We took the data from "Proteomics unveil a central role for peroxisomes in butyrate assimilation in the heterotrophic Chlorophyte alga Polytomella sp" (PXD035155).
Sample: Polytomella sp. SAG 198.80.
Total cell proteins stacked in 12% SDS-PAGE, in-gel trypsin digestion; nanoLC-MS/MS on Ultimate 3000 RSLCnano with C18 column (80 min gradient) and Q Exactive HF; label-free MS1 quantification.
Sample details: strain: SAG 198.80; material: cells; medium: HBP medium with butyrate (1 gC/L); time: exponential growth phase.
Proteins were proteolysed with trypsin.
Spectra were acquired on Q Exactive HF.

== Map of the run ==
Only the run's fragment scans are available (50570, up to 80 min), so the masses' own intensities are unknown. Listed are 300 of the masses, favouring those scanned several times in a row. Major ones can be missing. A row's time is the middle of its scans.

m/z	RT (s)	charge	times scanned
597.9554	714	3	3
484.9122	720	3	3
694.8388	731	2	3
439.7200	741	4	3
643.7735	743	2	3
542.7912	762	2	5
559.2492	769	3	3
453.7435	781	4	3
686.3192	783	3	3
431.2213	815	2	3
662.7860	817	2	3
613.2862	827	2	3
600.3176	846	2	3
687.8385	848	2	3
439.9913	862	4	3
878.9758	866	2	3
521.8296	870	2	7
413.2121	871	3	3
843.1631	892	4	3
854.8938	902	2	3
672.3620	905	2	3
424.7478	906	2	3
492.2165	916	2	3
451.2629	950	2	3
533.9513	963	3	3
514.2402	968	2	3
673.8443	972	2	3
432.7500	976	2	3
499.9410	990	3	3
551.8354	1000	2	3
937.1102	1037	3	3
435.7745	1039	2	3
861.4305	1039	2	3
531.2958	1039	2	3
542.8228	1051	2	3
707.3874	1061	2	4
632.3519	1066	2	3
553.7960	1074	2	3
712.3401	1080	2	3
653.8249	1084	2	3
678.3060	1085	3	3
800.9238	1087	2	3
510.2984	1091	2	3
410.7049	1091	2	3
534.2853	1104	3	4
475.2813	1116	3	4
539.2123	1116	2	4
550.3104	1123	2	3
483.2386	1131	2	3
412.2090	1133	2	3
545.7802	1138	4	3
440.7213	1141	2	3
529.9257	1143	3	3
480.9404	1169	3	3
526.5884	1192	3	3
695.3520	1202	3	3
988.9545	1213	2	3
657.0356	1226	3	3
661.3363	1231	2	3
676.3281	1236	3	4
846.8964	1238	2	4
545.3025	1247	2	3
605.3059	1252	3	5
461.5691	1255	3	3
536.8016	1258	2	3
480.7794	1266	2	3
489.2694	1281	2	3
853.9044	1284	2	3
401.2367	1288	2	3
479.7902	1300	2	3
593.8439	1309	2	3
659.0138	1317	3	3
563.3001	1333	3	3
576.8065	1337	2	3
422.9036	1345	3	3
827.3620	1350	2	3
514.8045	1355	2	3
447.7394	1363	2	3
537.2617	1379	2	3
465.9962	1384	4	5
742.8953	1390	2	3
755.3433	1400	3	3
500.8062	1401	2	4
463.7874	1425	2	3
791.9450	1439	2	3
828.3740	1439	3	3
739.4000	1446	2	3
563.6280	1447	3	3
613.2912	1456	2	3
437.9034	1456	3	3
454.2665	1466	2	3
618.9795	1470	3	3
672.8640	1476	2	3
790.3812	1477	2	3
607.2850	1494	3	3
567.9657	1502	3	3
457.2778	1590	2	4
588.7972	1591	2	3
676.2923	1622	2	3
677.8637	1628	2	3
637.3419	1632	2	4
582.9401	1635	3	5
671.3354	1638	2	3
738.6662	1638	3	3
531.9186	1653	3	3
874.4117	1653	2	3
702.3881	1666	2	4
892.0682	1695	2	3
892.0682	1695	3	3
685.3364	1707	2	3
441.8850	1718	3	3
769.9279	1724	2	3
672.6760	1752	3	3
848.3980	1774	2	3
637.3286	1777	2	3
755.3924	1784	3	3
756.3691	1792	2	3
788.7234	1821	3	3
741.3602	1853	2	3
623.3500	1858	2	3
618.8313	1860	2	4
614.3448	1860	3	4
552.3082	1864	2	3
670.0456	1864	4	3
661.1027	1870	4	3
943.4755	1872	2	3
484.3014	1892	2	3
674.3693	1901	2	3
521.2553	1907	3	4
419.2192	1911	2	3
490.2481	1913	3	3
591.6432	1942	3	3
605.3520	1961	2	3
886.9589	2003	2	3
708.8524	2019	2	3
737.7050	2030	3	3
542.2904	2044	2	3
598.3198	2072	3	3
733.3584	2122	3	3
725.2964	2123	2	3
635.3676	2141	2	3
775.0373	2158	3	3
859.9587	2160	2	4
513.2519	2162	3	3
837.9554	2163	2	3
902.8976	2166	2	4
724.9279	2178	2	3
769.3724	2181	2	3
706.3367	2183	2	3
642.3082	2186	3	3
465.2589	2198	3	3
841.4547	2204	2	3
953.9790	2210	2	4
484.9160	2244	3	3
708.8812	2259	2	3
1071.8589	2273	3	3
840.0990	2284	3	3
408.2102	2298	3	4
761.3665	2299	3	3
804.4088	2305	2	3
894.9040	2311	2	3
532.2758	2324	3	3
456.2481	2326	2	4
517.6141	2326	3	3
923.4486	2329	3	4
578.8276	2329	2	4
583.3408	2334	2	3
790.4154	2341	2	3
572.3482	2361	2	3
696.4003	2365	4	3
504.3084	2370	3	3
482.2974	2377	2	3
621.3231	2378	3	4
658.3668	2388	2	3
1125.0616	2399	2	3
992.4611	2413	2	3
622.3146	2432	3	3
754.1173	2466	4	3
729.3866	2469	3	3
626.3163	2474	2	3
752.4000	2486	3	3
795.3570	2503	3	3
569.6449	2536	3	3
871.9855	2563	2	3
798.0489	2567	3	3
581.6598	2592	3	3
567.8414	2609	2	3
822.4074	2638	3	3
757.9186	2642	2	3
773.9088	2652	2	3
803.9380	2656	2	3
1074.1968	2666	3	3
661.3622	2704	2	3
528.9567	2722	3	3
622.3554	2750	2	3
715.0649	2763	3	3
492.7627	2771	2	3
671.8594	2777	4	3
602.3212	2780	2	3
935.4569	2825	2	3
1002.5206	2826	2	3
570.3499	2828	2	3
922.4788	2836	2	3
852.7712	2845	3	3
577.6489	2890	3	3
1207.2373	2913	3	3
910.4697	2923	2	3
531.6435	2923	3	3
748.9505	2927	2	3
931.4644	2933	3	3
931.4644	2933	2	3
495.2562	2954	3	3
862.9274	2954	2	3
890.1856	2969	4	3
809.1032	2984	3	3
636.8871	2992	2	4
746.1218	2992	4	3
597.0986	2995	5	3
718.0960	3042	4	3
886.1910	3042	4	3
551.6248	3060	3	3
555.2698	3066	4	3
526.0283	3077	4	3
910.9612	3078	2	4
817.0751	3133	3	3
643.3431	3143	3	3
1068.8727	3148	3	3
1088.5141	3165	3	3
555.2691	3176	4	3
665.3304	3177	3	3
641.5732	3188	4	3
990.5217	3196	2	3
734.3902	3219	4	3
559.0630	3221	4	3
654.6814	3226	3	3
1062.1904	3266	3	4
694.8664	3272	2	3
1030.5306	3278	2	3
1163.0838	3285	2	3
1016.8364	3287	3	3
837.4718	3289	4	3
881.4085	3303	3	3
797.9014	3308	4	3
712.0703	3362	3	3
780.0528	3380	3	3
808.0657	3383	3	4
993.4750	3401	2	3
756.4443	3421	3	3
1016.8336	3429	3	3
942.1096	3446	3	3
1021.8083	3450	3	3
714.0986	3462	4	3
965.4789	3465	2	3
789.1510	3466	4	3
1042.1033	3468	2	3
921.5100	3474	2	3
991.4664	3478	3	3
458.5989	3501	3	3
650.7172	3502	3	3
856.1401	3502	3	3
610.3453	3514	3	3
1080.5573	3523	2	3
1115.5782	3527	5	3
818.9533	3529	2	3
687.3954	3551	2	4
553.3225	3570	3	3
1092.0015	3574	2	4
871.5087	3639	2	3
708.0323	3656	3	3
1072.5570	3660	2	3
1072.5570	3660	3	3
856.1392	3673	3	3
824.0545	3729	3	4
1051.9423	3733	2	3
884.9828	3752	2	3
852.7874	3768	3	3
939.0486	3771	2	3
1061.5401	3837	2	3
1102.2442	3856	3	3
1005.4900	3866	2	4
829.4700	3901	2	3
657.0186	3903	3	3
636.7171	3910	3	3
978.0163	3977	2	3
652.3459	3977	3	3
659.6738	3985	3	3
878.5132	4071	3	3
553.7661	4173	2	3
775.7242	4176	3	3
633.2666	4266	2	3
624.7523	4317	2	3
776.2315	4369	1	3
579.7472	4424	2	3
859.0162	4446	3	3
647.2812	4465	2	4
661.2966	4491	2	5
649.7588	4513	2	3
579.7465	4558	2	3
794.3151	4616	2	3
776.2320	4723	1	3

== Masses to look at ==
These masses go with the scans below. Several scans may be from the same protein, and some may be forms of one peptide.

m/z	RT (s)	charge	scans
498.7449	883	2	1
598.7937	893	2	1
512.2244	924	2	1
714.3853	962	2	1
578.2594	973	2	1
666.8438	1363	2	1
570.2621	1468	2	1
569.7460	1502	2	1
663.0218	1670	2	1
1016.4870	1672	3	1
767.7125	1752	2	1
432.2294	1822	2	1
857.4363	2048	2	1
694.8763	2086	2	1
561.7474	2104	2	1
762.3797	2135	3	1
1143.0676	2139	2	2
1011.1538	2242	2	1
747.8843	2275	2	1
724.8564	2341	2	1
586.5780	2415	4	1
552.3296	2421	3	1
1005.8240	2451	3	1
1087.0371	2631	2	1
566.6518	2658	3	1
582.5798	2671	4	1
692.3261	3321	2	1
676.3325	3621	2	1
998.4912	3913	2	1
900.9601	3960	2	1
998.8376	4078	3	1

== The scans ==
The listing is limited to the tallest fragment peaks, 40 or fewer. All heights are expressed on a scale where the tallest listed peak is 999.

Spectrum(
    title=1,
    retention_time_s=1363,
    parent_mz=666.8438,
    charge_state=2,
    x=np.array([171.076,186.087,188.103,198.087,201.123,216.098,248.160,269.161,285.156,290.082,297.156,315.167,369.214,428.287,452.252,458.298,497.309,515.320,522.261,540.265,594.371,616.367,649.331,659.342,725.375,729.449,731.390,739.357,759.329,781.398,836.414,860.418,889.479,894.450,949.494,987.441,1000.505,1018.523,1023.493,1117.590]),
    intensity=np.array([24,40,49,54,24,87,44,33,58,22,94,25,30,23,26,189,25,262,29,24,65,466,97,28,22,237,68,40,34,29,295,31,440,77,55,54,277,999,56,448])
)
Annotated peaks: y2 at 248.160, y4 at 458.298, y5 at 515.320, y6 at 616.367, y7 at 729.449, y8 at 889.479, y9 at 1018.523, y10 at 1117.590, b2 at 216.098, b3 at 315.167, y5-H2O at 497.309, y9-H2O at 1000.505, b2-H2O at 198.087, b3-H2O at 297.156, a2 at 188.103, internal TV at 201.123, internal EC[Carbamidomethyl] at 290.082, internal ITGP at 369.214
Interpretation: NTVEC[Carbamidomethyl]ITGPLTK - 99%

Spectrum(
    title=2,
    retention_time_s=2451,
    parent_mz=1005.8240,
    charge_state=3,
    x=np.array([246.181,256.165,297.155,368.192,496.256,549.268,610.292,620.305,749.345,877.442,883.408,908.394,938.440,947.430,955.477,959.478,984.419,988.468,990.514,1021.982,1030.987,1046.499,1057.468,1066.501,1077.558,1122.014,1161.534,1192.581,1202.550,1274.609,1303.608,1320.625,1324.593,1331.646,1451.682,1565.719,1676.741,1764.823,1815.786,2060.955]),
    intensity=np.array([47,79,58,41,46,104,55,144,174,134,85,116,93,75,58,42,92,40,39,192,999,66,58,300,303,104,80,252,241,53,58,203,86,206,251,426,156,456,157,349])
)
Annotated peaks: y2 at 246.181, y5 at 549.268, y6 at 620.305, y7 at 749.345, y8 at 877.442, y9 at 990.514, y10 at 1077.558, y11 at 1192.581, y12 at 1320.625, y13 at 1451.682, y14 at 1565.719, y16 at 1764.823, y19 at 2060.955, y19++ at 1030.987, y20++ at 1066.501, y23++ at 1202.550, b3 at 256.165, y12-NH3 at 1303.608, y15-NH3 at 1676.741, y17-NH3++ at 938.440, y19-H2O++ at 1021.982, y21-NH3++ at 1122.014, internal QAP at 297.155, internal QAPA at 368.192, internal PAQAQN at 610.292
Interpretation: VGVIGWGSQAPAQAQNMQDSLKEAGMDVK - 99%

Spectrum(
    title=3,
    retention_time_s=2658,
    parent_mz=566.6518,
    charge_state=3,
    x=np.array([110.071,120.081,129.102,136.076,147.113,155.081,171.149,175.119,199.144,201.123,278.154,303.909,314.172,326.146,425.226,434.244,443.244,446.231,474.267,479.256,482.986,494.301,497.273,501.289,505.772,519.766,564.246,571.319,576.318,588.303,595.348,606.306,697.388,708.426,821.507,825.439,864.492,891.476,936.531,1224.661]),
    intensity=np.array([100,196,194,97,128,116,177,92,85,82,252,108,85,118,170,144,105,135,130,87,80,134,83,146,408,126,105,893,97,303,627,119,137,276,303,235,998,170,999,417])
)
Annotated peaks: y1 at 147.113, y2 at 278.154, y4 at 434.244, y8 at 864.492, y9++ at 501.289, b2 at 155.081, b6 at 497.273, b8 at 697.388, b10 at 891.476, b10++ at 446.231, b11++ at 519.766, b12++ at 576.318, y1-H2O at 129.102, b6-H2O at 479.256, Imm-H at 110.071, Imm-F at 120.081
Interpretation: PGATLGLSHGFLLGVMK - 99%

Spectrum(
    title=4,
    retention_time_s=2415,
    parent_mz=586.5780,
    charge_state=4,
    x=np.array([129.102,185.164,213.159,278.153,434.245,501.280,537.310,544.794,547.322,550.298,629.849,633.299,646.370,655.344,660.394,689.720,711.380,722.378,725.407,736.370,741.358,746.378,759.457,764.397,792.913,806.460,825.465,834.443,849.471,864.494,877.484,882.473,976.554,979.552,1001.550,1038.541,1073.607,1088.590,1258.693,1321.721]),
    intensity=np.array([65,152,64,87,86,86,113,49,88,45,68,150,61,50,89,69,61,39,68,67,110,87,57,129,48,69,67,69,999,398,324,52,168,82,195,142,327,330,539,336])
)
Relative to scan 3, this peptide measures about 645.35 Da heavier. Shared peaks include that scan's y2, y4, y8 and y9++.
Annotated peaks: y2 at 278.153, y4 at 434.245, y5 at 547.322, y8 at 864.494, y9 at 1001.550, y9++ at 501.280, y10 at 1088.590, y10++ at 544.794, y12 at 1258.693, y12++ at 629.849, y17++ at 849.471, b2 at 213.159, b6 at 646.370, y1-H2O at 129.102, b7-H2O at 725.407, a2 at 185.164
Interpretation: VLASM[Oxidation]KPGATLGLSHGFLLGVMK - 90%

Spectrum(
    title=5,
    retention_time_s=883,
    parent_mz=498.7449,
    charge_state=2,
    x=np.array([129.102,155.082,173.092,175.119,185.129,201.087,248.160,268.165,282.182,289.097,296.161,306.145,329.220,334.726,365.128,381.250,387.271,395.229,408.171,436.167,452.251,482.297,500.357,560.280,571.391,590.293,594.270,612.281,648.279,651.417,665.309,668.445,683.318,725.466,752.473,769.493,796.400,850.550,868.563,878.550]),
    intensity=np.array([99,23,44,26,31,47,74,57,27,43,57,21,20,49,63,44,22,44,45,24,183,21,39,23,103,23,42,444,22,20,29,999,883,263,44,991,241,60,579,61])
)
Annotated peaks: y2 at 248.160, y3 at 395.229, y4 at 452.251, y5 at 612.281, y6 at 683.318, y7 at 796.400, b2 at 201.087, y1-H2O at 129.102, y5-H2O at 594.270, y6-H2O at 665.309, b3-H2O at 296.161, a2 at 173.092, internal AC[Carbamidomethyl]G at 289.097, internal GFT at 306.145, internal C[Carbamidomethyl]GF at 365.128, internal AC[Carbamidomethyl]GF at 436.167
Interpretation: EAIAC[Carbamidomethyl]GFTK - 99%

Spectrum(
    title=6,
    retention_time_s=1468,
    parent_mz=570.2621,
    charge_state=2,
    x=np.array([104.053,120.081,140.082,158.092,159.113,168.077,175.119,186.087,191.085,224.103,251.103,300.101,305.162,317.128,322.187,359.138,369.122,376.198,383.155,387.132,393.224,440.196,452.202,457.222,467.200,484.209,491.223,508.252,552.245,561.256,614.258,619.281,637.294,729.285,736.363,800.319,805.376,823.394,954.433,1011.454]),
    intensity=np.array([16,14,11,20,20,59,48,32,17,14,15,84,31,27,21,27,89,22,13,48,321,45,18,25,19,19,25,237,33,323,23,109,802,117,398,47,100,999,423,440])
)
Annotated peaks: y1 at 175.119, y2 at 322.187, y3 at 393.224, y4 at 508.252, y5 at 637.294, y6 at 736.363, y7 at 823.394, y8 at 954.433, y9 at 1011.454, b2 at 186.087, b3 at 317.128, y2-NH3 at 305.162, y3-NH3 at 376.198, y4-NH3 at 491.223, y5-H2O at 619.281, b2-H2O at 168.077, b3-NH3 at 300.101, b4-NH3 at 387.132, b6-H2O at 614.258, b7-H2O at 729.285, b8-H2O at 800.319, a2 at 158.092, precursor-H2O++ at 561.256, Imm-M at 104.053, Imm-F at 120.081
Interpretation: QGMSVEDAFR - 99%

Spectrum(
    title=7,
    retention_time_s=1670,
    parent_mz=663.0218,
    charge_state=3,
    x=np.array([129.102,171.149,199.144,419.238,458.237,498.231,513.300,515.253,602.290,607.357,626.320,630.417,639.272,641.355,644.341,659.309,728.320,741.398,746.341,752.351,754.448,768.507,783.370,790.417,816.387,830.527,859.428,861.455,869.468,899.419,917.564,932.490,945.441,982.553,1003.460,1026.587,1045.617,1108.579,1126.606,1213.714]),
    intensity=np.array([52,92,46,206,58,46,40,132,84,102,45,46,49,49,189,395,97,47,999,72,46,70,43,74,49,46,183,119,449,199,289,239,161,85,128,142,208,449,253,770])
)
Annotated peaks: y5 at 630.417, y7 at 830.527, y8 at 917.564, y9 at 1045.617, y11 at 1213.714, y11++ at 607.357, b2 at 199.144, y1-H2O at 129.102, a2 at 171.149
Interpretation: VVSVDC[Carbamidomethyl]NPAQSSLLELKK - 90%

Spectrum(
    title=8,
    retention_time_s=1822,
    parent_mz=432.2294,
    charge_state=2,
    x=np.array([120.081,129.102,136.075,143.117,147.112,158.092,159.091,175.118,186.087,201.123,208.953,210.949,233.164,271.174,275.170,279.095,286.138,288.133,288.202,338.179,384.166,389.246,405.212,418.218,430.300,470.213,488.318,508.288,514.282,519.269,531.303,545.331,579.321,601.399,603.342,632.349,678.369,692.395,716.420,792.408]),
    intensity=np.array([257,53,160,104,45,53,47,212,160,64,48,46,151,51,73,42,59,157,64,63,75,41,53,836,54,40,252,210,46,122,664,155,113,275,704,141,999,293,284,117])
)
Annotated peaks: y1 at 175.118, y3 at 418.218, y4 at 531.303, y5 at 678.369, y6 at 792.408, b2 at 186.087, a2 at 158.092, Imm-F at 120.081, Imm-W at 159.091
Interpretation: ANFLWGR - 99%

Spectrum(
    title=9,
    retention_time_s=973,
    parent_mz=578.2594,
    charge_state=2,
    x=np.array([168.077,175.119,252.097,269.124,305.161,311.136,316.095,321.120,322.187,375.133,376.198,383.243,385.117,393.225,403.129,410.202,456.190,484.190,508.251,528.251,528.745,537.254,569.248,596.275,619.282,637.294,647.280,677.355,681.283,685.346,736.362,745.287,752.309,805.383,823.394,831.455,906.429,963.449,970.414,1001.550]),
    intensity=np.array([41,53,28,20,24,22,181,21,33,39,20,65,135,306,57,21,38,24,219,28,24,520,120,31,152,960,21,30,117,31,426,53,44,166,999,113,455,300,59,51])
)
Against scan 6, the neutral mass is about 15.99 Da heavier. Recurring here: scan 6's y1, y2, y3, y4, y5, y6 and y7.
Annotated peaks: y1 at 175.119, y2 at 322.187, y3 at 393.225, y4 at 508.251, y5 at 637.294, y6 at 736.362, y7 at 823.394, y2-NH3 at 305.161, y3-NH3 at 376.198, y5-H2O at 619.282, y7-H2O at 805.383, y8-CH4SO at 906.429, y9-CH4SO at 963.449, b2-H2O at 168.077, b3-CH4SO at 269.124, b3-NH3 at 316.095, b4-NH3 at 403.129, b7-H2O at 745.287, precursor-H2O++ at 569.248
Interpretation: QGM[Oxidation]SVEDAFR - 99%

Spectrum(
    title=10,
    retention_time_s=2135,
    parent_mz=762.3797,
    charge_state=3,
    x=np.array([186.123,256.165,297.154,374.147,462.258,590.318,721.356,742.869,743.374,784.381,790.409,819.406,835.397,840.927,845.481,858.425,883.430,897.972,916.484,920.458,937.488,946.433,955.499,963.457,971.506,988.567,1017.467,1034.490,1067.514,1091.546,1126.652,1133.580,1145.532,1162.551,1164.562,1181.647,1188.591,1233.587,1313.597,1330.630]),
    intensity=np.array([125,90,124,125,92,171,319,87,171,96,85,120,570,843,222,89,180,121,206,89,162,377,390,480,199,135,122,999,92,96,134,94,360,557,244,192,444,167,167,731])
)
Against scan 2, the neutral mass is about 730.33 Da lighter. Recurring here: scan 2's b3. Moved by the same mass: that scan's y11 to 462.258 (y4 here), y13 to 721.356 (y6 here), y14 to 835.397 (y7 here), y16 to 1034.490 (y9 here), y19 to 1330.630 (y12 here).
Annotated peaks: y4 at 462.258, y5 at 590.318, y6 at 721.356, y7 at 835.397, y8 at 963.457, y9 at 1034.490, y10 at 1162.551, y11 at 1233.587, y12 at 1330.630, b3 at 256.165, b10 at 955.499, y8-NH3 at 946.433, y9-NH3 at 1017.467, y10-NH3 at 1145.532, y12-NH3 at 1313.597, b10-H2O at 937.488, internal QAP at 297.154, internal QNM at 374.147
Interpretation: VGVIGWGSQAPAQAQNMQDSLK - 90%

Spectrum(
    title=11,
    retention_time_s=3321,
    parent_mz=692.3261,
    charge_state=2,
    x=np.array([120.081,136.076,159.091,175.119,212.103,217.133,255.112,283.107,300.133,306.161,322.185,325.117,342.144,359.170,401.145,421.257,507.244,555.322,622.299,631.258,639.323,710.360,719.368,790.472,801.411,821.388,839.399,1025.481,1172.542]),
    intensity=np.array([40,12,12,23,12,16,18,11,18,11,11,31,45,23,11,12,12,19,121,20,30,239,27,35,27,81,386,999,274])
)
Annotated peaks: y1 at 175.119, y2 at 322.185, y3 at 421.257, y4 at 639.323, y5 at 710.360, y6 at 839.399, y7 at 1025.481, y8 at 1172.542, b2 at 212.103, b3 at 359.170, y4-NH3 at 622.299, y6-H2O at 821.388, b3-NH3 at 342.144, Imm-F at 120.081, Imm-W at 159.091
Interpretation: NPFWEAW[Dioxidation]VFR - 90%

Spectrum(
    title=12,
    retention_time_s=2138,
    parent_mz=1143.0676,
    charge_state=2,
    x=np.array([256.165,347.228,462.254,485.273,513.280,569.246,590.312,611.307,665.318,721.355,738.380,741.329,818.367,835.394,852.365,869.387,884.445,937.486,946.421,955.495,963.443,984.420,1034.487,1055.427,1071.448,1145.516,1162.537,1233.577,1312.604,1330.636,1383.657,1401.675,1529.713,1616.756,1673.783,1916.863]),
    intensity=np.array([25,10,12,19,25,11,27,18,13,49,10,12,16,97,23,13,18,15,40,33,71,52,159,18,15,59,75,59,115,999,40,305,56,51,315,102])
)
The same neutral mass as scan 10, in a different charge state and at about the same time. Shared peaks include that scan's y5, y6, y7, y8, y9, y10, y11 and y12.
Annotated peaks: y3 at 347.228, y4 at 462.254, y5 at 590.312, y6 at 721.355, y7 at 835.394, y8 at 963.443, y9 at 1034.487, y10 at 1162.537, y11 at 1233.577, y12 at 1330.636, y13 at 1401.675, y14 at 1529.713, y15 at 1616.756, y16 at 1673.783, y18 at 1916.863, b3 at 256.165, b9 at 884.445, b10 at 955.495, y7-NH3 at 818.367, y8-NH3 at 946.421, y10-NH3 at 1145.516, y13-H2O at 1383.657, b8-H2O at 738.380, b10-H2O at 937.486
Interpretation: VGVIGWGSQAPAQAQNMQDSLK - 99%

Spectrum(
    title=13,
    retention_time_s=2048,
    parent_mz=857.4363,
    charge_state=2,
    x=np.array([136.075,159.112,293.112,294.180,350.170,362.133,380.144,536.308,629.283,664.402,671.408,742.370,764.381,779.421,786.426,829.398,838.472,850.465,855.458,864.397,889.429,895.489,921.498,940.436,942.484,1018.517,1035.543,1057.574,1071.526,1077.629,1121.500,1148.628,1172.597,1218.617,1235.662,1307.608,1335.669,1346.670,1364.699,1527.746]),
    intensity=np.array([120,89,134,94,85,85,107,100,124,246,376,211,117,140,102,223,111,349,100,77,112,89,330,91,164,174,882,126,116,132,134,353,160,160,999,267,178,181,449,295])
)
Annotated peaks: y2 at 294.180, y4 at 536.308, y5 at 664.402, y6 at 779.421, y7 at 850.465, y8 at 921.498, y9 at 1035.543, y10 at 1148.628, y11 at 1235.662, y12 at 1364.699, y13++ at 764.381, b3 at 350.170, b8 at 864.397, b12 at 1307.608, y9-NH3 at 1018.517, a2 at 159.112, internal YE at 293.112, internal YES-H2O at 362.133, internal YES at 380.144, Imm-Y at 136.075
Interpretation: SVYESLNAADKEIFK - 99%

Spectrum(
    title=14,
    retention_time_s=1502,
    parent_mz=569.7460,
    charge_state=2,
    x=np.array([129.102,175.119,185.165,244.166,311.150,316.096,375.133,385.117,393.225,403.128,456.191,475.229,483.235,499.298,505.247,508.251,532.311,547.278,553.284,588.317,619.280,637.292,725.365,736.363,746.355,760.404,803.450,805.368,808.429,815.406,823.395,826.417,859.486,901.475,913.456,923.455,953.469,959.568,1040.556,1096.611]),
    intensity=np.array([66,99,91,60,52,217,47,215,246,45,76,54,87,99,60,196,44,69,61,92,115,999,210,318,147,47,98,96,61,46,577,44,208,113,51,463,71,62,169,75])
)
Relative to scan 9, this peptide measures about 17.03 Da lighter. The peaks in common include scan 9's y1, y3, y4, y5, y6 and y7.
Annotated peaks: y1 at 175.119, y3 at 393.225, y4 at 508.251, y5 at 637.292, y6 at 736.363, y7 at 823.395, b3 at 316.096, b4 at 403.128, y5-H2O at 619.280, b4-H2O at 385.117, a4 at 375.133
Interpretation: [Gln->pyro-Glu]-QGM[Oxidation]SVEDAFR - 99%

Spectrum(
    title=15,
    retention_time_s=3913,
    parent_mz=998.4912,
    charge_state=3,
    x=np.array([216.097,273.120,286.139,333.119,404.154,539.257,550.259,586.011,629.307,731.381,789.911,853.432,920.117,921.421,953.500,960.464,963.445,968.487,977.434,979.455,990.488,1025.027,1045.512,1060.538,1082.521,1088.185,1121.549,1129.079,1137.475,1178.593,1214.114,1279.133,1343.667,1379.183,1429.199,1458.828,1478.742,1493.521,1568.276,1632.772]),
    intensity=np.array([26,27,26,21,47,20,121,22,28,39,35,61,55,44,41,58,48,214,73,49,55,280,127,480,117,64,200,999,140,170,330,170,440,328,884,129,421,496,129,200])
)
Annotated peaks: nothing assigned
Interpretation: not identified

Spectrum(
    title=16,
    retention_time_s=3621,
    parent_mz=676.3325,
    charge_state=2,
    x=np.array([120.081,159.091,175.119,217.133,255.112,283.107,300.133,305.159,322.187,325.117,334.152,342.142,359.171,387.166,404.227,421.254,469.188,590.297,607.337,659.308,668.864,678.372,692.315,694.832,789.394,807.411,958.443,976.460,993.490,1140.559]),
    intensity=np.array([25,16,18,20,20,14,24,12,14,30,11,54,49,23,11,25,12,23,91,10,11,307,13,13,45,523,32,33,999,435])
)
Compared with scan 11, this peptide measures about 31.99 Da lighter. The peaks in common include scan 11's b3, y1, y2 and y3. Moved by the same mass: scan 11's y4 to 607.337, y5 to 678.372, y6 to 807.411, y7 to 993.490, y8 to 1140.559.
Annotated peaks: y1 at 175.119, y2 at 322.187, y3 at 421.254, y4 at 607.337, y5 at 678.372, y6 at 807.411, y7 at 993.490, y8 at 1140.559, b3 at 359.171, y2-NH3 at 305.159, y3-NH3 at 404.227, y6-H2O at 789.394, y7-NH3 at 976.460, b3-NH3 at 342.142, internal FW at 334.152, internal WEA at 387.166, Imm-F at 120.081, Imm-W at 159.091
Interpretation: NPFWEAWVFR - 99%

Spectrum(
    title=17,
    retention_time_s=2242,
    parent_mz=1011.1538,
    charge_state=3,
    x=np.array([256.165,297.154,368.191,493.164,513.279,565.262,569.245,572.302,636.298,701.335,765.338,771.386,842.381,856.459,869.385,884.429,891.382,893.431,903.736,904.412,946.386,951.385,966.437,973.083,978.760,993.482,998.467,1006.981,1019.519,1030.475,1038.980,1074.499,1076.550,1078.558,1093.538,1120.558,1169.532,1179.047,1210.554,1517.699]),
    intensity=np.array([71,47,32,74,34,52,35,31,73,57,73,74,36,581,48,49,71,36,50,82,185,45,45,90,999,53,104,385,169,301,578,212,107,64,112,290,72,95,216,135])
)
Relative to scan 2, the neutral mass is about 15.99 Da heavier. Shared peaks include that scan's b3. Shifted by that mass: that scan's y5 to 565.262, y6 to 636.298, y7 to 765.338, y8 to 893.431, y10 to 1093.538.
Annotated peaks: y5 at 565.262, y6 at 636.298, y7 at 765.338, y8 at 893.431, y10 at 1093.538, y19++ at 1038.980, y20++ at 1074.499, y23++ at 1210.554, b3 at 256.165, y6-CH4SO at 572.302, y19-CH4SO++ at 1006.981, y19-NH3++ at 1030.475, internal QAP at 297.154, internal QAPA at 368.191
Interpretation: VGVIGWGSQAPAQAQNMQDSLKEAGM[Oxidation]DVK - 90%

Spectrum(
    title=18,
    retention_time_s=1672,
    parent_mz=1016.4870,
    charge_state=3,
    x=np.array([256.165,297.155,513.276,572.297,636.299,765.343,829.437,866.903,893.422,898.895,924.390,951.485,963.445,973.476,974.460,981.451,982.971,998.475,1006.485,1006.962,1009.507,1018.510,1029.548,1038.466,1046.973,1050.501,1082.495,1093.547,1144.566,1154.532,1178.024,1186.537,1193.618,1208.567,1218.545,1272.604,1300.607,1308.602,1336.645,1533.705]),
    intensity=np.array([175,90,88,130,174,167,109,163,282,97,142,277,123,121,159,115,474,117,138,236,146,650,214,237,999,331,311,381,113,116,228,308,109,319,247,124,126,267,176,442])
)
Relative to scan 17, the neutral mass is about 16.00 Da heavier. Shared peaks include scan 17's b3, y6, y7, y8 and y10. Shifted by that mass, divided by the ion's charge: scan 17's y19++ to 1046.973, y20++ to 1082.495, y23++ to 1218.545.
Annotated peaks: y6 at 636.299, y7 at 765.343, y8 at 893.422, y10 at 1093.547, y11 at 1208.567, y12 at 1336.645, y16++ at 898.895, y18++ at 998.475, y19++ at 1046.973, y20++ at 1082.495, y23++ at 1218.545, b3 at 256.165, y6-CH4SO at 572.297, y8-CH4SO at 829.437, y10-CH4SO at 1029.548, y14-CH4SO at 1533.705, y16-CH4SO++ at 866.903, y19-NH3++ at 1038.466, y20-CH4SO++ at 1050.501, internal QAP at 297.155
Interpretation: VGVIGWGSQAPAQAQNM[Oxidation]QDSLKEAGM[Oxidation]DVK - 90%

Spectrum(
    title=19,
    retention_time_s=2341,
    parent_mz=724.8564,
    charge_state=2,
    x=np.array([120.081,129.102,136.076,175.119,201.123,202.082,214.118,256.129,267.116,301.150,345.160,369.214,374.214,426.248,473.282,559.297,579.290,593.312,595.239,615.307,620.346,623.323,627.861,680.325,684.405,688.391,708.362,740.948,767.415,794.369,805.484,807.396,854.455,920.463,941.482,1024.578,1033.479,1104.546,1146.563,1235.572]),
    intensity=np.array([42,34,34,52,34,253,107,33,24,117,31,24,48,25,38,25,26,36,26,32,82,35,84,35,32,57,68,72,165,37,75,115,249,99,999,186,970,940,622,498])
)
Annotated peaks: y1 at 175.119, y3 at 374.214, y4 at 473.282, y5 at 620.346, y6 at 767.415, y7 at 854.455, y8 at 941.482, y9 at 1104.546, y10 at 1235.572, b2 at 214.118, b3 at 345.160, Imm-F at 120.081, Imm-Y at 136.076
Interpretation: VNMYSSFFVAQR - 99%

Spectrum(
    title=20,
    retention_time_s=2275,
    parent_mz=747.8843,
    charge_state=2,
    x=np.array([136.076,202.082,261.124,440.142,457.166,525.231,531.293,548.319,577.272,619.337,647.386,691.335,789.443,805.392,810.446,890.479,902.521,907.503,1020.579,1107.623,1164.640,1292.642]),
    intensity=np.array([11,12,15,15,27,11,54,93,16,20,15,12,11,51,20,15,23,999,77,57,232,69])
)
Annotated peaks: y4 at 548.319, y5 at 647.386, y6 at 810.446, y7 at 907.503, y8 at 1020.579, y9 at 1107.623, y10 at 1164.640, b2 at 202.082, y4-NH3 at 531.293, y7-NH3 at 890.479, b5-H2O at 457.166, internal PY at 261.124, Imm-Y at 136.076
Interpretation: NSEGSIPYVPYLR - 99%

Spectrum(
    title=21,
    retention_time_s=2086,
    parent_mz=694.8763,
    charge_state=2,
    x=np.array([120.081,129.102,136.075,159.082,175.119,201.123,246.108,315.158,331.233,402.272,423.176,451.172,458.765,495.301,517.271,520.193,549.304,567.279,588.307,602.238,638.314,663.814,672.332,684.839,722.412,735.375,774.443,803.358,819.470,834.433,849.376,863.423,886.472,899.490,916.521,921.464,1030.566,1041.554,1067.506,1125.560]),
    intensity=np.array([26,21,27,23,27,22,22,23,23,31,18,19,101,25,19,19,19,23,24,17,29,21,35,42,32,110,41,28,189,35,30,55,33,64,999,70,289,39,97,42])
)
Annotated peaks: y1 at 175.119, y6 at 722.412, y7 at 819.470, y8 at 916.521, y8++ at 458.765, y9 at 1030.566, b3 at 246.108, y8-NH3 at 899.490, internal SL at 201.123, Imm-Y at 136.075
Interpretation: SASLNPPYASLIR - 99%

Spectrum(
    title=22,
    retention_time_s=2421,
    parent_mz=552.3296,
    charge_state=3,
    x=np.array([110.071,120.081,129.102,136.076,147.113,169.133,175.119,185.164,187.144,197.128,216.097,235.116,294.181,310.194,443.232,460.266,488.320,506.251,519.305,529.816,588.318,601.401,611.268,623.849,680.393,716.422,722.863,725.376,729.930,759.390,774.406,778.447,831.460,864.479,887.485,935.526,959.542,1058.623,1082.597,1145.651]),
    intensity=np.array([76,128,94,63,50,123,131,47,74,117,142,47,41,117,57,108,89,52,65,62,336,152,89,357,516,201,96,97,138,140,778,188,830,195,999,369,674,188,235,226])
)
Annotated peaks: y1 at 175.119, y4 at 488.320, y5 at 601.401, y6 at 716.422, y7 at 831.460, y8 at 959.542, y9 at 1058.623, y9++ at 529.816, y10 at 1145.651, y11++ at 623.849, y12++ at 680.393, y13++ at 729.930, y14++ at 778.447, y14+++ at 519.305, b2 at 197.128, a2 at 169.133
Interpretation: VPVLTSVKDDLTVLR - 99%

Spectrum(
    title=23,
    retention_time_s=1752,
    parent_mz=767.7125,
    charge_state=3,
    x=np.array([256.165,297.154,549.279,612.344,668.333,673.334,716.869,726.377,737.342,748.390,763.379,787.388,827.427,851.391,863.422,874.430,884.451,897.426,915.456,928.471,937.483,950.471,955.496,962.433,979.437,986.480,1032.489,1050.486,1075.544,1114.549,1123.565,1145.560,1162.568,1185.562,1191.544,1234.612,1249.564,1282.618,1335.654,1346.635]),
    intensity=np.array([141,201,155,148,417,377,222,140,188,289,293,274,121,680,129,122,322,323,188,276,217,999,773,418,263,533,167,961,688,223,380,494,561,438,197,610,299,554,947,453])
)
Relative to scan 12, the neutral mass is about 16.00 Da heavier. Shared peaks include scan 12's b3, b9 and b10. Moved by the same mass: scan 12's y6 to 737.342, y7 to 851.391, y8 to 979.437, y9 to 1050.486, y11 to 1249.564.
Annotated peaks: y6 at 737.342, y7 at 851.391, y8 at 979.437, y9 at 1050.486, y11 at 1249.564, y12 at 1346.635, b3 at 256.165, b6 at 612.344, b9 at 884.451, b10 at 955.496, b12 at 1123.565, y7-CH4SO at 787.388, y8-NH3 at 962.433, y9-CH4SO at 986.480, y9-H2O at 1032.489, b10-H2O at 937.483, b13-NH3 at 1234.612, internal QAP at 297.154
Interpretation: VGVIGWGSQAPAQAQNM[Oxidation]QDSLK - 90%

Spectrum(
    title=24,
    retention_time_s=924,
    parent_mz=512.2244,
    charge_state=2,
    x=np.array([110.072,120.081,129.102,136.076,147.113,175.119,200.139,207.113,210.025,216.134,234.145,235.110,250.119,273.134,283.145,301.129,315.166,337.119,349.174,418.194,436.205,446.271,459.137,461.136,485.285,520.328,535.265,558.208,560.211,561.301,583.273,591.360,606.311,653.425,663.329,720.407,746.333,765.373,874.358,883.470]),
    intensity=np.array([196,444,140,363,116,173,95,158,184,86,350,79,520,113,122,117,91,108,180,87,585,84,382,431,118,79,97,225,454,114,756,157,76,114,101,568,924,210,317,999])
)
Annotated peaks: y1 at 147.113, y2 at 234.145, y3 at 349.174, y4 at 436.205, y5 at 583.273, y6 at 746.333, y1-H2O at 129.102, y2-H2O at 216.134, y4-H2O at 418.194, a2 at 250.119, internal FS-CO at 207.113, internal FS at 235.110, Imm-F at 120.081, Imm-Y at 136.076
Interpretation: NYYFSDSK - 99%
Probably co-isolated: HYEAVVFR (2+), giving y1 at 175.119, b2 at 301.129, y4 at 520.328, y5 at 591.360, y6 at 720.407, y7 at 883.470

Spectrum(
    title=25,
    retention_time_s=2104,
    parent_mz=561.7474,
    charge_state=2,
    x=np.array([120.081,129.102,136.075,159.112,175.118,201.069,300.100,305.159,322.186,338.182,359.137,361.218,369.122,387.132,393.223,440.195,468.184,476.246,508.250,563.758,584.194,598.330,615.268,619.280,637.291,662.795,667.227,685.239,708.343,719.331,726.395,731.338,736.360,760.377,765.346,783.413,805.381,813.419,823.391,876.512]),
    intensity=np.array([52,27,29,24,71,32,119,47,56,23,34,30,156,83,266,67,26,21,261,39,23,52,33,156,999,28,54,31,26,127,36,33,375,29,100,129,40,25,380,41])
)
Compared with scan 14, the neutral mass is about 16.00 Da lighter. The peaks in common include that scan's y1, y3, y4, y5, y6 and y7. Shifted by that mass: scan 14's b3 to 300.100, b4 to 387.132.
Annotated peaks: y1 at 175.118, y2 at 322.186, y3 at 393.223, y4 at 508.250, y5 at 637.291, y6 at 736.360, y7 at 823.391, b3 at 300.100, b4 at 387.132, y2-NH3 at 305.159, y5-H2O at 619.280, y6-NH3 at 719.331, y7-H2O at 805.381, b4-H2O at 369.122, a4 at 359.137, Imm-F at 120.081
Interpretation: [Gln->pyro-Glu]-QGMSVEDAFR - 99%

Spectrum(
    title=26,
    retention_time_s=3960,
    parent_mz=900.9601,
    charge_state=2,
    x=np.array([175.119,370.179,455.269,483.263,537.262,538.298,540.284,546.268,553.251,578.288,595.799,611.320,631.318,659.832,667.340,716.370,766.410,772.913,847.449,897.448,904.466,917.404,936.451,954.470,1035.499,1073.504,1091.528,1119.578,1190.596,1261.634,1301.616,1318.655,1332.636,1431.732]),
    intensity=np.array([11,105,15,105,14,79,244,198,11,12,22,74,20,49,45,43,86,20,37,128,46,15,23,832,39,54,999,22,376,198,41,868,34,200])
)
Annotated peaks: y1 at 175.119, y4 at 538.298, y5 at 667.340, y6 at 766.410, y7 at 897.448, y8 at 954.470, y9 at 1091.528, y9++ at 546.268, y10 at 1190.596, y10++ at 595.799, y11 at 1261.634, y11++ at 631.318, y12 at 1318.655, y12++ at 659.832, y13 at 1431.732, y13++ at 716.370, y14++ at 772.913, b3 at 370.179, b4 at 483.263, b5 at 540.284, b6 at 611.320, b8 at 847.449, b9 at 904.466, y8-H2O at 936.451, y9-H2O++ at 537.262, b13-H2O at 1332.636, a4 at 455.269
Interpretation: C[Pyro-carbamidomethyl]ILLGAVHGMVESLYR - 75%; anything else - 25%

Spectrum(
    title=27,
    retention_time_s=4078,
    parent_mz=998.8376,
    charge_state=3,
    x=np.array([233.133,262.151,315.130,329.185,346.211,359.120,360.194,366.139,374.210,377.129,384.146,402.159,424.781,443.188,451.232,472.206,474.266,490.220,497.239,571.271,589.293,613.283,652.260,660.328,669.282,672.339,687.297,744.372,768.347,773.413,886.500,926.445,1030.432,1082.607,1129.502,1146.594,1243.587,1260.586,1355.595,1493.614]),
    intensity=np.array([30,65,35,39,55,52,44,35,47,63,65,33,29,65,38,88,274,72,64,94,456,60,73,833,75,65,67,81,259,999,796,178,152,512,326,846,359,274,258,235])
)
Annotated peaks: y3 at 346.211, y5 at 474.266, y6 at 589.293, y7 at 660.328, y8 at 773.413, y9 at 886.500, b4 at 402.159, b7 at 687.297, b12 at 1260.586, y3-NH3 at 329.185, b4-H2O at 384.146, b5-H2O at 497.239, b7-H2O at 669.282, b8-H2O at 768.347, b10-H2O at 1030.432, b11-H2O at 1129.502, b12-NH3 at 1243.587, internal ADGA at 315.130, internal LVM[Oxidation] at 360.194, internal M[Oxidation]LL at 374.210, internal SSSD at 377.129
Interpretation: ENGTLGDVFDVISSSDLVM[Oxidation]LLIADGAQAK - 90%

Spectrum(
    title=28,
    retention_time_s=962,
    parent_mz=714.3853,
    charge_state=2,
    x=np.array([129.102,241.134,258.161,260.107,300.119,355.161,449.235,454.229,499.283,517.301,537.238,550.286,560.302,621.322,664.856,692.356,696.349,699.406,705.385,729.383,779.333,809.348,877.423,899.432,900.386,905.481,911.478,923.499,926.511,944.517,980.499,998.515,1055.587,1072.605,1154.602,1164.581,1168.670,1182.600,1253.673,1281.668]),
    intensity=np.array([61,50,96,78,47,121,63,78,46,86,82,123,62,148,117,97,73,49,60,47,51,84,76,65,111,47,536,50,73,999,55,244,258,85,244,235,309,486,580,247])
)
Annotated peaks: y5 at 517.301, y7 at 729.383, y10 at 1055.587, y11 at 1168.670, y12++ at 664.856, b2 at 260.107, b6 at 699.406, b8 at 911.478, b9 at 998.515, b11 at 1182.600, b12 at 1281.668, y1-H2O at 129.102, b9-H2O at 980.499, b11-H2O at 1164.581, a11 at 1154.602, a12 at 1253.673, precursor-H2O++ at 705.385, internal PDS at 300.119
Interpretation: VC[Carbamidomethyl]IGLRPDSPSVK - 99%

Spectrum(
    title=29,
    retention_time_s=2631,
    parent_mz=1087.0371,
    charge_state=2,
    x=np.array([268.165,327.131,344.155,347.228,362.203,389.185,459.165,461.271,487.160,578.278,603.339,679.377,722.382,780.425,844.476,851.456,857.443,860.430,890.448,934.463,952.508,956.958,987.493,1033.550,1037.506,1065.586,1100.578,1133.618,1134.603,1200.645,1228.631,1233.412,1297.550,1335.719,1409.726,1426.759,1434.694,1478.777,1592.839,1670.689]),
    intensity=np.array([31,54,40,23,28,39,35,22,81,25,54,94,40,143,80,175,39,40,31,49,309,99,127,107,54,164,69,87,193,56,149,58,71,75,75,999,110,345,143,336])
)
Annotated peaks: y3 at 347.228, y6 at 679.377, y7 at 780.425, y8 at 851.456, y9 at 952.508, y10 at 1065.586, y13 at 1426.759, y17++ at 956.958, y13-NH3 at 1409.726, internal PDN at 327.131, internal PDNC[Carbamidomethyl] at 487.160
Interpretation: FLPDNC[Carbamidomethyl]PTYLTATGFQSLK - 90%

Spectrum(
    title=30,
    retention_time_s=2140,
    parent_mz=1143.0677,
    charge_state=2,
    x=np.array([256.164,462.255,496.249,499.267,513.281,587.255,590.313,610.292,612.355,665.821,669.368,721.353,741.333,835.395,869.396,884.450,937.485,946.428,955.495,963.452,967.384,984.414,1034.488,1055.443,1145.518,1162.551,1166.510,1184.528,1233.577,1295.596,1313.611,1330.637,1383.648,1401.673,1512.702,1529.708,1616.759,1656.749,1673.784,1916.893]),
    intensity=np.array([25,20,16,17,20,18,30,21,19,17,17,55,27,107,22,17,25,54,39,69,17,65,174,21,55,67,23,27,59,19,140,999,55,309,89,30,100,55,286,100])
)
The same precursor as scan 12 and at about the same time. Recurring here: that scan's y9, y10, y11, y12, y13, y15, y16 and y18.
Annotated peaks: y4 at 462.255, y5 at 590.313, y6 at 721.353, y7 at 835.395, y8 at 963.452, y9 at 1034.488, y10 at 1162.551, y11 at 1233.577, y12 at 1330.637, y12++ at 665.821, y13 at 1401.673, y15 at 1616.759, y16 at 1673.784, y18 at 1916.893, b3 at 256.164, b6 at 612.355, b7 at 669.368, b9 at 884.450, b10 at 955.495, y8-NH3 at 946.428, y10-NH3 at 1145.518, y12-NH3 at 1313.611, y13-H2O at 1383.648, y14-NH3 at 1512.702, y16-NH3 at 1656.749, b10-H2O at 937.485, internal PAQAQ at 496.249, internal PAQAQN at 610.292
Interpretation: VGVIGWGSQAPAQAQNMQDSLK - 99%

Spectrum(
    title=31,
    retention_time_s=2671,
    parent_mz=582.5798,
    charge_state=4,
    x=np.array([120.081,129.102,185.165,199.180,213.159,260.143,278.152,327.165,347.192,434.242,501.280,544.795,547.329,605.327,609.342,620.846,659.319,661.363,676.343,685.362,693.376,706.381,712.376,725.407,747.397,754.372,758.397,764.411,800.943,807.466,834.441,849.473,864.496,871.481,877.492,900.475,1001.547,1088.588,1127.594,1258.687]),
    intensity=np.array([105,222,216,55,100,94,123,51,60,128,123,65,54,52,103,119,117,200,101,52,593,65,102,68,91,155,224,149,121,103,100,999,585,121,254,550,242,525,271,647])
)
Against scan 4, this peptide measures about 15.99 Da lighter. The peaks in common include scan 4's y5, y8, y9, y9++, y10, y10++, y12 and y17++.
Annotated peaks: y2 at 278.152, y4 at 434.242, y5 at 547.329, y7 at 807.466, y8 at 864.496, y9 at 1001.547, y9++ at 501.280, y10 at 1088.588, y10++ at 544.795, y12 at 1258.687, y16++ at 800.943, y17++ at 849.473, y18+++ at 609.342, b2 at 213.159, b17++ at 834.441, y1-H2O at 129.102, y2-H2O at 260.143, y12-H2O++ at 620.846, a2 at 185.165, internal PGAT at 327.165, Imm-F at 120.081
Interpretation: VLASMKPGATLGLSHGFLLGVMK - 99%

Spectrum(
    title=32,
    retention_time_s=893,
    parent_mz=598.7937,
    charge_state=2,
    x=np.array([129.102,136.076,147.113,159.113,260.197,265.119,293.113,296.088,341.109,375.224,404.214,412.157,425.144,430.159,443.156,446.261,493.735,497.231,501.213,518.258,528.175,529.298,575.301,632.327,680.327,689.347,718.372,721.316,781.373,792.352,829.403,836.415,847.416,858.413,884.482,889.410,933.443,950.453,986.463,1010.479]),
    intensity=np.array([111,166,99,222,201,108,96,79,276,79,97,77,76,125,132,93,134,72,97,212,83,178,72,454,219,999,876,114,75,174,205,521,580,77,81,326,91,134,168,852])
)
Against scan 13, this peptide measures about 517.29 Da lighter. Moved by the same mass: scan 13's y5 to 147.113 (y1 here), y8 to 404.214 (y4 here), y9 to 518.258 (y5 here), y11 to 718.372 (y7 here), y12 to 847.416 (y8 here).
Annotated peaks: y1 at 147.113, y4 at 404.214, y5 at 518.258, y7 at 718.372, y8 at 847.416, y9 at 1010.479, y1-H2O at 129.102, y8-H2O at 829.403, y9-NH3++ at 497.231, a2 at 159.113, Imm-Y at 136.076
Interpretation: SVYESLNAADK - 99%

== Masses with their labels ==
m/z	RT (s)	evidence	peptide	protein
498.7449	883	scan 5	EAIAC[Carbamidomethyl]GFTK	Acetohydroxy-acid reductoisomerase (A0A7S0UNF4)
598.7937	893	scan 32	SVYESLNAADK	Acetohydroxy-acid reductoisomerase (A0A7S0UNF4)
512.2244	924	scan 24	NYYFSDSK	Uncharacterized protein (A0A7S0Y945)
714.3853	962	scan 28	VC[Carbamidomethyl]IGLRPDSPSVK	Acetohydroxy-acid reductoisomerase (A0A7S0UNF4)
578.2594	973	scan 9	QGM[Oxidation]SVEDAFR	Acetohydroxy-acid reductoisomerase (A0A7S0UNF4)
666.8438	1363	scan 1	NTVEC[Carbamidomethyl]ITGPLTK	Acetohydroxy-acid reductoisomerase (A0A7S0UNF4)
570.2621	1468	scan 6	QGMSVEDAFR	Acetohydroxy-acid reductoisomerase (A0A7S0UNF4)
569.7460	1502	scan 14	[Gln->pyro-Glu]-QGM[Oxidation]SVEDAFR	Acetohydroxy-acid reductoisomerase (A0A7S0UNF4)
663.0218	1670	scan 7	VVSVDC[Carbamidomethyl]NPAQSSLLELKK	Betaine lipid synthase (A0A7S0URH5)
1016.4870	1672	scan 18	VGVIGWGSQAPAQAQNM[Oxidation]QDSLKEAGM[Oxidation]DVK	Acetohydroxy-acid reductoisomerase (A0A7S0UNF4)
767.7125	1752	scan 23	VGVIGWGSQAPAQAQNM[Oxidation]QDSLK	Acetohydroxy-acid reductoisomerase (A0A7S0UNF4)
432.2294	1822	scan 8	ANFLWGR	Betaine lipid synthase (A0A7S0URH5)
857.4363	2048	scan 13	SVYESLNAADKEIFK	Acetohydroxy-acid reductoisomerase (A0A7S0UNF4)
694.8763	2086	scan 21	SASLNPPYASLIR	Betaine lipid synthase (A0A7S0URH5)
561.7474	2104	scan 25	[Gln->pyro-Glu]-QGMSVEDAFR	Acetohydroxy-acid reductoisomerase (A0A7S0UNF4)
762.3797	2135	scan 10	VGVIGWGSQAPAQAQNMQDSLK	Acetohydroxy-acid reductoisomerase (A0A7S0UNF4)
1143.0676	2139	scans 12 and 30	VGVIGWGSQAPAQAQNMQDSLK	Acetohydroxy-acid reductoisomerase (A0A7S0UNF4)
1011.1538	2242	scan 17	VGVIGWGSQAPAQAQNMQDSLKEAGM[Oxidation]DVK	Acetohydroxy-acid reductoisomerase (A0A7S0UNF4)
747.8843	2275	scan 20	NSEGSIPYVPYLR	Betaine lipid synthase (A0A7S0URH5)
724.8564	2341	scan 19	VNMYSSFFVAQR	Betaine lipid synthase (A0A7S0URH5)
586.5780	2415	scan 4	VLASM[Oxidation]KPGATLGLSHGFLLGVMK	Acetohydroxy-acid reductoisomerase (A0A7S0UNF4)
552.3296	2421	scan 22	VPVLTSVKDDLTVLR	Betaine lipid synthase (A0A7S0URH5)
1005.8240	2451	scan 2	VGVIGWGSQAPAQAQNMQDSLKEAGMDVK	Acetohydroxy-acid reductoisomerase (A0A7S0UNF4)
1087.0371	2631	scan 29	FLPDNC[Carbamidomethyl]PTYLTATGFQSLK	Betaine lipid synthase (A0A7S0URH5)
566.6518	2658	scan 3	PGATLGLSHGFLLGVMK	Acetohydroxy-acid reductoisomerase (A0A7S0UNF4)
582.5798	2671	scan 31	VLASMKPGATLGLSHGFLLGVMK	Acetohydroxy-acid reductoisomerase (A0A7S0UNF4)
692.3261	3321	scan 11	NPFWEAW[Dioxidation]VFR	Uncharacterized protein (A0A7S0Y945)
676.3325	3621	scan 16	NPFWEAWVFR	Uncharacterized protein (A0A7S0Y945)
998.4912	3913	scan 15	unknown	-
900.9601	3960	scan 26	C[Pyro-carbamidomethyl]ILLGAVHGMVESLYR (uncertain)	Acetohydroxy-acid reductoisomerase (A0A7S0UNF4), if the peptide is right
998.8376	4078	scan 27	ENGTLGDVFDVISSSDLVM[Oxidation]LLIADGAQAK	Acetohydroxy-acid reductoisomerase (A0A7S0UNF4)

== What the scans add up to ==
- Scans 1, 2, 3, 4, 5, 6, 9, 10, 12, 13, 14, 17, 18, 23, 25, 27, 28, 30, 31 and 32: 11 peptides of Acetohydroxy-acid reductoisomerase (PPAR00522_LOCUS1196, A0A7S0UNF4, Polytomella parva). These scans cover residues 91-170, 175-197, 304-325 and 334-348 of its 560 residues. Scan 26 may belong here too.
- Scans 7, 8, 19, 20, 21, 22 and 29: 7 peptides of Betaine lipid synthase (PPAR00522_LOCUS6314, A0A7S0URH5, Polytomella parva). These scans cover residues 25-39, 71-77, 252-264, 341-358, 541-559, 620-632 and 652-663 of its 677 residues.
- Scans 11, 16 and 24: 2 peptides of Uncharacterized protein (PPAR00522_LOCUS54, A0A7S0Y945, Polytomella parva). These scans cover residues 60-69 and 119-126 of its 138 residues.